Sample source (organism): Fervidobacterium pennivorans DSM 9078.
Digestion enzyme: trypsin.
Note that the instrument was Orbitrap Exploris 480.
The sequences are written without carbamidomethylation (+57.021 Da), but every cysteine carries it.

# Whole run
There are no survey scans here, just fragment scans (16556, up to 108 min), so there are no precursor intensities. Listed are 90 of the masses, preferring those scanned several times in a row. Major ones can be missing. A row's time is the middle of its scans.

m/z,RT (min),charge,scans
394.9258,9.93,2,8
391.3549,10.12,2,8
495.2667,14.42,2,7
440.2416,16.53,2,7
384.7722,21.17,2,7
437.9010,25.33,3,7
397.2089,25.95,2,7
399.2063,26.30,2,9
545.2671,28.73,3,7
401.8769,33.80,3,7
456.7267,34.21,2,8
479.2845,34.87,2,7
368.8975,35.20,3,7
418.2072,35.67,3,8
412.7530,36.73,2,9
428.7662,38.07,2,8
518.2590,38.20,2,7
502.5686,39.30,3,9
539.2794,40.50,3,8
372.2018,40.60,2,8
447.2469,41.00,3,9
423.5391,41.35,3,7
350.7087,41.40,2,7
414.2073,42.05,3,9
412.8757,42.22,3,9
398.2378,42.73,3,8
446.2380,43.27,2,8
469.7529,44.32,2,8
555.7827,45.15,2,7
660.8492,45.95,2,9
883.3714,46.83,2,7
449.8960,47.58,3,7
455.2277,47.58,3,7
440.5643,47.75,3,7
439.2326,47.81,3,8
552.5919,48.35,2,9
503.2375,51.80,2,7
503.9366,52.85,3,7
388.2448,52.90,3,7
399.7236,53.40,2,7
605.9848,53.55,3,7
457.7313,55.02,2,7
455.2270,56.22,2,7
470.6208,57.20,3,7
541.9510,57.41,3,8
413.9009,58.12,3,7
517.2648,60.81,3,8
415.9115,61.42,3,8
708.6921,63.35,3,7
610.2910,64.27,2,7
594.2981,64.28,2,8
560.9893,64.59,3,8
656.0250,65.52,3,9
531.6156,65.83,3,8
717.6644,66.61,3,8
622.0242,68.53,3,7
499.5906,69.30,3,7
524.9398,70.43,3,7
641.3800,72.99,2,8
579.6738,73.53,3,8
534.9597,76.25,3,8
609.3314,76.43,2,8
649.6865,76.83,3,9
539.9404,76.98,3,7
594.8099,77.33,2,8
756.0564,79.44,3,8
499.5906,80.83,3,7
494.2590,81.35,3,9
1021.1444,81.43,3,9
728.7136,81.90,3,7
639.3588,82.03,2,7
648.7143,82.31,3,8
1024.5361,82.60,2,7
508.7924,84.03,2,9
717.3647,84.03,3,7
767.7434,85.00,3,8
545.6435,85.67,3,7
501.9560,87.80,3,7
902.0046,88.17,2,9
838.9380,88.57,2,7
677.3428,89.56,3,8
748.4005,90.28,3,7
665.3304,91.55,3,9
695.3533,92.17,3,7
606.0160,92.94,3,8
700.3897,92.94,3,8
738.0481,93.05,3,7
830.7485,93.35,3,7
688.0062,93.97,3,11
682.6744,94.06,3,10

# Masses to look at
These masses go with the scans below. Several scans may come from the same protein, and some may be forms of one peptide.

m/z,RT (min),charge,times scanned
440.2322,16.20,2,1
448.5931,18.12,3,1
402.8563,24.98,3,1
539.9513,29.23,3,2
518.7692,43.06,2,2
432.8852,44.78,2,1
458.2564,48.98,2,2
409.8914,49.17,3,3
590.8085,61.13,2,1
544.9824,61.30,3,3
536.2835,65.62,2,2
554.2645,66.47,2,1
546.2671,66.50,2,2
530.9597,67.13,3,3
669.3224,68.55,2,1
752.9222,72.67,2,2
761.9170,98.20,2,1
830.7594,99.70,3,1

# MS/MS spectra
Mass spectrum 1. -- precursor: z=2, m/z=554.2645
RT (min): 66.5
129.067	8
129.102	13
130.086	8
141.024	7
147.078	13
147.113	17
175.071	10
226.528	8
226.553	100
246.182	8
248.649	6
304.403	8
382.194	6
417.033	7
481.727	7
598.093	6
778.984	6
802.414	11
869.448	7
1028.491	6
Best candidate: SSMYFM(ox)VVK (prob. 0.95) / SSM(ox)YFMVVK (prob. 0.05)
The site of the modification is ambiguous.
From: Amino acid/amide ABC transporter substrate-binding protein, HAAT family (Ferpe_0633, H9UB69)
Fragment matches for the leading candidate: 129.10: y1-H2O, 130.09: y1-NH3, 147.08: a2, 147.11: y1, 175.07: b2, 246.18: y2, 802.41: y6

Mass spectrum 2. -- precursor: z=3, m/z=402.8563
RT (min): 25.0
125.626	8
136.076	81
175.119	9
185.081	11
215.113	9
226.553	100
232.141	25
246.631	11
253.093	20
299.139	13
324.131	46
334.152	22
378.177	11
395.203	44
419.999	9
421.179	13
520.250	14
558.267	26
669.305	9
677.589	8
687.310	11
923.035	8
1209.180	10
Best candidate: DHAPVEYYGR (prob. 0.99)
From: 2-oxoacid:ferredoxin oxidoreductase, alpha subunit (Ferpe_0349, H9UAE7)
Fragment matches: 136.08: immonium Y, 175.12: y1, 215.11: y2-NH3, 232.14: y2, 253.09: b2, 324.13: b3, 378.18: y3-NH3, 395.20: y3, 421.18: b4, 520.25: b5, 558.27: y4, 669.31: y5-H2O, 687.31: y5

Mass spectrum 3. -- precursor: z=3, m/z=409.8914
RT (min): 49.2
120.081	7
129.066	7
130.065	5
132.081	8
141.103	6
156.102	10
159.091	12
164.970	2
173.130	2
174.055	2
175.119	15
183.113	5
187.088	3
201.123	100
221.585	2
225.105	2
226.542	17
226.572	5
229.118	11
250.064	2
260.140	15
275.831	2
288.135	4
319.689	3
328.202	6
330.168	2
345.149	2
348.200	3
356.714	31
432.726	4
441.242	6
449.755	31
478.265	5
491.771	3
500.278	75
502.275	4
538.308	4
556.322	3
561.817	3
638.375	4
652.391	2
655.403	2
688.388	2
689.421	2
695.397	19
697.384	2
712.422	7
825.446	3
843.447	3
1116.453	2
Best candidate: DITWGPNLRR (prob. 0.99)
From: Amino acid/amide ABC transporter substrate-binding protein, HAAT family (Ferpe_0633, H9UB69)
Fragment matches: 159.09: immonium W, 175.12: y1, 201.12: a2, 229.12: b2, 260.14: TW-CO internal, 288.14: TW internal, 319.69: y5-NH3 2+, 328.20: y5 2+, 330.17: b3, 348.20: y6-NH3 2+, 356.71: y6 2+, 441.24: y7-NH3 2+, 449.76: y7 2+, 491.77: y8-NH3 2+, 500.28: y8 2+, 638.38: y5-NH3, 655.40: y5, 695.40: y6-NH3, 712.42: y6

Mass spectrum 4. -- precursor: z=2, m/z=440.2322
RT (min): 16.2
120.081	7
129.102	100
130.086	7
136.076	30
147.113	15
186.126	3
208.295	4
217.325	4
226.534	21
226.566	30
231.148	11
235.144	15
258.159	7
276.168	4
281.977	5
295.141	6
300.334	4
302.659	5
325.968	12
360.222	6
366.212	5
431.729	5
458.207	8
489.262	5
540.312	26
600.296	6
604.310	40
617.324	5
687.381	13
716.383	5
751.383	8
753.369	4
Best candidate: YVQVNEK (prob. 0.98)
From: Uncharacterized protein (Ferpe_1618, H9UDT4)
Fragment matches: 129.10: y1-H2O, 130.09: y1-NH3, 136.08: immonium Y, 147.11: y1, 235.14: a2, 489.26: y4, 600.30: y5-NH3, 604.31: b5, 617.32: y5, 716.38: y6

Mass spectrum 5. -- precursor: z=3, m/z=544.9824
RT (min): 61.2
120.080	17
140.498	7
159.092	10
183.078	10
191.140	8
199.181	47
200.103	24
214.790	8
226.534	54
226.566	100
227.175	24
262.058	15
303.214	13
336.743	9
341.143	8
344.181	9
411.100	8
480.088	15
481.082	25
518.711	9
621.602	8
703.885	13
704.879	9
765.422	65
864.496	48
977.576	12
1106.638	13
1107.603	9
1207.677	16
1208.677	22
Best candidate: ILAQTEIVGLYERK (prob. 0.99)
From: Phospholipid-binding protein, PBP family (Ferpe_0486, H9UAT1)
Fragment matches: 199.18: a2, 227.18: b2, 303.21: y2, 344.18: TEI internal, 703.89: y12 2+, 765.42: y6, 864.50: y7, 977.58: y8, 1207.68: y10, 1208.68: y10 13C

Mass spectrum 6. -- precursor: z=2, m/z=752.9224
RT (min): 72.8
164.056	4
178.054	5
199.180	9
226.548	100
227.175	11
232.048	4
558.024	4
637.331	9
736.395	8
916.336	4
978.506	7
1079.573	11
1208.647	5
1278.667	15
Against scan 5, this peptide measures about 128.10 Da lighter. Recurring here: that scan's b2. Shifted by that mass: scan 5's y6 to 637.33 (y5 here), y7 to 736.40 (y6 here), y10 to 1079.57 (y9 here).
Best candidate: ILAQTEIVGLYER (prob. 0.90)
From: Phospholipid-binding protein, PBP family (Ferpe_0486, H9UAT1)
Fragment matches: 199.18: a2, 227.18: b2, 637.33: y5, 736.40: y6, 1079.57: y9, 1278.67: y11

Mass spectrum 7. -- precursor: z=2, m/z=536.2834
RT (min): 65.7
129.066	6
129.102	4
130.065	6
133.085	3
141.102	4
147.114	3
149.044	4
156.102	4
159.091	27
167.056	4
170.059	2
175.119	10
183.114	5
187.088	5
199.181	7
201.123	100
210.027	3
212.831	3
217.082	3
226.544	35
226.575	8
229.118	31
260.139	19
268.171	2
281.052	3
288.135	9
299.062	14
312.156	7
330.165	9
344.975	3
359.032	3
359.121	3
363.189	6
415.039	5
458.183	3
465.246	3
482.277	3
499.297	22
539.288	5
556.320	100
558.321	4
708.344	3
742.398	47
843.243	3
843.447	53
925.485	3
Against scan 3, the neutral mass is about 156.10 Da lighter. The peaks in common include scan 3's b2, b3 and y1. Shifted by that mass: that scan's y5 to 499.30 (y4 here), y6 to 556.32 (y5 here).
Best candidate: DITWGPNLR (prob. 0.99)
From: Amino acid/amide ABC transporter substrate-binding protein, HAAT family (Ferpe_0633, H9UB69)
Fragment matches: 159.09: immonium W, 175.12: y1, 201.12: a2, 229.12: b2, 260.14: TW-CO internal, 288.14: TW internal, 312.16: b3-H2O, 330.17: b3, 363.19: y6-NH3 2+, 499.30: y4, 539.29: y5-NH3, 556.32: y5, 742.40: y6, 843.45: y7

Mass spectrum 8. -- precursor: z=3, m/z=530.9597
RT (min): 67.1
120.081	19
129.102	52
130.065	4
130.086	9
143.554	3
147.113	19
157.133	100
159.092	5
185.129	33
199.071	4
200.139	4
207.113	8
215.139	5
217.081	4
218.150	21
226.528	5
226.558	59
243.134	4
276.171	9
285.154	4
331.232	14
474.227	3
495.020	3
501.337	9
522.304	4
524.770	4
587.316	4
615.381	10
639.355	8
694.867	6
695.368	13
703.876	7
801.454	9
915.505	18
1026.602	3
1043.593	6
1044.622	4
Best candidate: ALESFKNWNGILAK (prob. 0.99)
From: Amino acid/amide ABC transporter substrate-binding protein, HAAT family (Ferpe_0633, H9UB69)
Fragment matches: 120.08: immonium F, 129.10: y1-H2O, 130.09: y1-NH3, 147.11: y1, 157.13: a2, 159.09: immonium W, 185.13: b2, 199.07: ES-H2O internal, 200.14: y2-H2O, 215.14: LE-CO internal, 217.08: ES internal, 218.15: y2, 243.13: LE internal, 276.17: FK internal, 285.15: NGI internal, 331.23: y3, 501.34: y5, 522.30: y9 2+, 587.32: y10-NH3 2+, 615.38: y6, 639.36: y11 2+, 694.87: y12-H2O 2+, 695.37: y12-NH3 2+, 703.88: y12 2+, 801.45: y7, 915.51: y8, 1043.59: y9

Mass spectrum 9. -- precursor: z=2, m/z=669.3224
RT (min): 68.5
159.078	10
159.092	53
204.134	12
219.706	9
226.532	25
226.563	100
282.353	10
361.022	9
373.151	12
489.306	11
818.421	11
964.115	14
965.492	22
Best candidate: GEWFEAEVSVGK (prob. 0.90)
From: Desulfoferrodoxin ferrous iron-binding domain protein (Ferpe_0521, H9UAW6)
Fragment matches: 159.08: a2, 159.09: immonium W, 204.13: y2, 373.15: b3, 489.31: y5, 818.42: y8, 965.49: y9

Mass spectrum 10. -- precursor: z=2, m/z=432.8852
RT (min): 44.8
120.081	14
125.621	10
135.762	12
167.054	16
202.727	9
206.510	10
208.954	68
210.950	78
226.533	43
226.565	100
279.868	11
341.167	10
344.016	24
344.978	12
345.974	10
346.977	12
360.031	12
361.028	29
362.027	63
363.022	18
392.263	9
Best candidate: not identified

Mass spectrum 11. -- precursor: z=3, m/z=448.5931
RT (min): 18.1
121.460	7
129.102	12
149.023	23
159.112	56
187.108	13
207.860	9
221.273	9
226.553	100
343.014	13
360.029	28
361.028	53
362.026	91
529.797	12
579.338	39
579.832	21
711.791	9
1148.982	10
Best candidate: SVVEQARKEGIK (prob. 0.90)
From: 2-oxoacid:ferredoxin oxidoreductase, alpha subunit (Ferpe_0349, H9UAE7)
Fragment matches: 129.10: y1-H2O, 159.11: y3 2+, 187.11: b2, 529.80: y9 2+, 579.34: y10 2+

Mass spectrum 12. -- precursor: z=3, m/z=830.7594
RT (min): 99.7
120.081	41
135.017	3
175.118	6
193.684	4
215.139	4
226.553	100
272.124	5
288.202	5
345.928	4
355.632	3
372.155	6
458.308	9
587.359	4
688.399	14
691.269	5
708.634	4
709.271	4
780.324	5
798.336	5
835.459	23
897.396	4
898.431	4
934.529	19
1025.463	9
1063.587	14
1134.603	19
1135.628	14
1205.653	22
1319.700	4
Best candidate: EIM(ox)SSYAVAGFIAAEVFTEGLIR (prob. 0.99)
From: Amino acid/amide ABC transporter substrate-binding protein, HAAT family (Ferpe_0633, H9UB69)
Fragment matches: 120.08: immonium F, 175.12: y1, 215.14: a2, 272.12: AAE internal, 288.20: y2, 372.16: b3-H2O, 458.31: y4, 587.36: y5, 688.40: y6, 780.32: b7-H2O, 798.34: b7, 835.46: y7, 897.40: b8, 934.53: y8, 1025.46: b10, 1063.59: y9, 1134.60: y10, 1205.65: y11

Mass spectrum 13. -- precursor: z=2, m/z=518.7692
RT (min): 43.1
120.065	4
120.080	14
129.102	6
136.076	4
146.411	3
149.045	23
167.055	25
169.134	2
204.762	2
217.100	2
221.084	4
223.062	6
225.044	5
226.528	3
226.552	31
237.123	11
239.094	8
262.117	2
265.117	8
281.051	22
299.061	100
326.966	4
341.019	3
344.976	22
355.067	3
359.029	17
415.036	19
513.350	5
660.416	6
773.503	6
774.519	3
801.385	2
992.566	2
Best candidate: no reliable match

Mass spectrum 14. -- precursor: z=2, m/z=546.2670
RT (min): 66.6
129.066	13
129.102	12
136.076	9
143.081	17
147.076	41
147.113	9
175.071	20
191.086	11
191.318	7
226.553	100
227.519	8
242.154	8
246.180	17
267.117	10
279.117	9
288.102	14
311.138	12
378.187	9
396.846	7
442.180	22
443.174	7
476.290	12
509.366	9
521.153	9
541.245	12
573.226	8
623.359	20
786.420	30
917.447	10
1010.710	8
Against scan 1, this peptide measures about 15.99 Da lighter. The peaks in common include scan 1's b2, y1 and y2. Moved by the same mass: scan 1's y6 to 786.42.
Best candidate: SSMYFMVVK (prob. 0.99)
From: Amino acid/amide ABC transporter substrate-binding protein, HAAT family (Ferpe_0633, H9UB69)
Fragment matches: 129.10: y1-H2O, 136.08: immonium Y, 147.08: a2, 147.11: y1, 175.07: b2, 246.18: y2, 288.10: b3-H2O, 378.19: FMV internal, 442.18: MYF internal, 476.29: y4, 541.25: YFMV internal, 623.36: y5, 786.42: y6

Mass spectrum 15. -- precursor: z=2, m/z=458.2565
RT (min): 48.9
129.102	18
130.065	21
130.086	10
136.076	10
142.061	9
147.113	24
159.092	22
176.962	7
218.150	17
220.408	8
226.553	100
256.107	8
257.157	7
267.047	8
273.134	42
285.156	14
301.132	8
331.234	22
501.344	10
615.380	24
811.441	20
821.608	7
Relative to scan 8, the neutral mass is about 675.36 Da lighter. Recurring here: scan 8's y1, y2, y3, y5 and y6.
Best candidate: NWNGILAK (prob. 0.99)
From: Amino acid/amide ABC transporter substrate-binding protein, HAAT family (Ferpe_0633, H9UB69)
Fragment matches: 129.10: y1-H2O, 130.09: y1-NH3, 147.11: y1, 159.09: immonium W, 218.15: y2, 273.13: a2, 285.16: NGI internal, 301.13: b2, 331.23: y3, 501.34: y5, 615.38: y6

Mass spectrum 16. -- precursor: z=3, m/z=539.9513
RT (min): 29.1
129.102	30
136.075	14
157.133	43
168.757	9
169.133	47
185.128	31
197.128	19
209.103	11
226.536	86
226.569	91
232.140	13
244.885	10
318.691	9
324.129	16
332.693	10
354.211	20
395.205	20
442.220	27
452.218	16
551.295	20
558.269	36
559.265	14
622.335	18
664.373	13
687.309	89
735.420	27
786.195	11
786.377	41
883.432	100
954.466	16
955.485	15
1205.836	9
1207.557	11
Against scan 2, this peptide measures about 411.29 Da heavier. The peaks in common include that scan's y2, y3, y4 and y5. Shifted by that mass: that scan's b2 to 664.37 (b6 here), b3 to 735.42 (b7 here).
Best candidate: LAVKDHAPVEYYGR (prob. 0.99)
From: 2-oxoacid:ferredoxin oxidoreductase, alpha subunit (Ferpe_0349, H9UAE7)
Fragment matches: 136.08: immonium Y, 157.13: a2, 169.13: PV-CO internal, 185.13: b2, 197.13: PV internal, 209.10: HA internal, 232.14: y2, 324.13: DHA internal, 332.69: b6 2+, 395.21: y3, 442.22: y7 2+, 558.27: y4, 664.37: b6, 687.31: y5, 735.42: b7, 786.38: y6, 883.43: y7, 954.47: y8

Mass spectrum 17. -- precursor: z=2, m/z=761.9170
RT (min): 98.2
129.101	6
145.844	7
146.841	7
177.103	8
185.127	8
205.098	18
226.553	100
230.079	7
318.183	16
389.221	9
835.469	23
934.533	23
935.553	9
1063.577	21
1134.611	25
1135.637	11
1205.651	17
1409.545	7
Relative to scan 12, this peptide measures about 967.44 Da lighter. Shared peaks include that scan's y7, y8, y9, y10 and y11.
Best candidate: GFIAAEVFTEGLIR (prob. 0.90)
From: Amino acid/amide ABC transporter substrate-binding protein, HAAT family (Ferpe_0633, H9UB69)
Fragment matches: 177.10: a2, 185.13: IA internal, 205.10: b2, 318.18: b3, 389.22: b4, 835.47: y7, 934.53: y8, 1063.58: y9, 1134.61: y10, 1205.65: y11

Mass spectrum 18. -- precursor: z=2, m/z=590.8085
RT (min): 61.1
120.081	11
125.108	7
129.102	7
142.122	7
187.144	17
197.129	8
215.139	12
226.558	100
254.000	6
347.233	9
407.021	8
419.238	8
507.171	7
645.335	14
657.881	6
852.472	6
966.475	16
Best candidate: TLEDGYELIK (prob. 0.60) / none of these (prob. 0.40)
From: Electron transfer flavoprotein, beta subunit (Ferpe_0709, H9UBD9), if the peptide is right
Fragment matches: 129.10: y1-H2O, 187.14: a2, 197.13: b2-H2O, 215.14: b2, 966.48: y8

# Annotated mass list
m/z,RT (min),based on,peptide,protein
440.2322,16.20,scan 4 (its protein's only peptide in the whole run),YVQVNEK,Uncharacterized protein (H9UDT4) (rests on one peptide)
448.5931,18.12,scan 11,SVVEQARKEGIK,"2-oxoacid:ferredoxin oxidoreductase, alpha subunit (H9UAE7)"
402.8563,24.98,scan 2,DHAPVEYYGR,"2-oxoacid:ferredoxin oxidoreductase, alpha subunit (H9UAE7)"
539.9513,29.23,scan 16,LAVKDHAPVEYYGR,"2-oxoacid:ferredoxin oxidoreductase, alpha subunit (H9UAE7)"
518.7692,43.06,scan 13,no label,-
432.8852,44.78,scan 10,no label,-
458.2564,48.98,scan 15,NWNGILAK,"Amino acid/amide ABC transporter substrate-binding protein, HAAT family (H9UB69)"
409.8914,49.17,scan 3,DITWGPNLRR,"Amino acid/amide ABC transporter substrate-binding protein, HAAT family (H9UB69)"
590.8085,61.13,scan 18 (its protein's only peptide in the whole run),TLEDGYELIK (uncertain),"Electron transfer flavoprotein, beta subunit (H9UBD9), if the peptide is right (rests on one peptide)"
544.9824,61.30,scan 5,ILAQTEIVGLYERK,"Phospholipid-binding protein, PBP family (H9UAT1)"
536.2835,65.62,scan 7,DITWGPNLR,"Amino acid/amide ABC transporter substrate-binding protein, HAAT family (H9UB69)"
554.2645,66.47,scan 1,SSMYFM(ox)VVK (site uncertain),"Amino acid/amide ABC transporter substrate-binding protein, HAAT family (H9UB69)"
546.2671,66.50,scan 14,SSMYFMVVK,"Amino acid/amide ABC transporter substrate-binding protein, HAAT family (H9UB69)"
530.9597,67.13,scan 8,ALESFKNWNGILAK,"Amino acid/amide ABC transporter substrate-binding protein, HAAT family (H9UB69)"
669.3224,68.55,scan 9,GEWFEAEVSVGK,Desulfoferrodoxin ferrous iron-binding domain protein (H9UAW6)
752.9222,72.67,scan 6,ILAQTEIVGLYER,"Phospholipid-binding protein, PBP family (H9UAT1)"
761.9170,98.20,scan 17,GFIAAEVFTEGLIR,"Amino acid/amide ABC transporter substrate-binding protein, HAAT family (H9UB69)"
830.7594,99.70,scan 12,EIM(ox)SSYAVAGFIAAEVFTEGLIR,"Amino acid/amide ABC transporter substrate-binding protein, HAAT family (H9UB69)"

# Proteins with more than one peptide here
- Scans 1, 3, 7, 8, 12, 14, 15 and 17: 7 peptides of Amino acid/amide ABC transporter substrate-binding protein, HAAT family (Ferpe_0633, H9UB69). These scans cover residues 304-326, 339-362 and 365-373 of its 386 residues.
- Scans 2, 11 and 16: 3 peptides of 2-oxoacid:ferredoxin oxidoreductase, alpha subunit (Ferpe_0349, H9UAE7). These scans cover residues 265-276 and 319-332 of its 353 residues.
- Scans 5 and 6: 2 peptides of Phospholipid-binding protein, PBP family (Ferpe_0486, H9UAT1). These scans cover residues 141-154 of its 154 residues.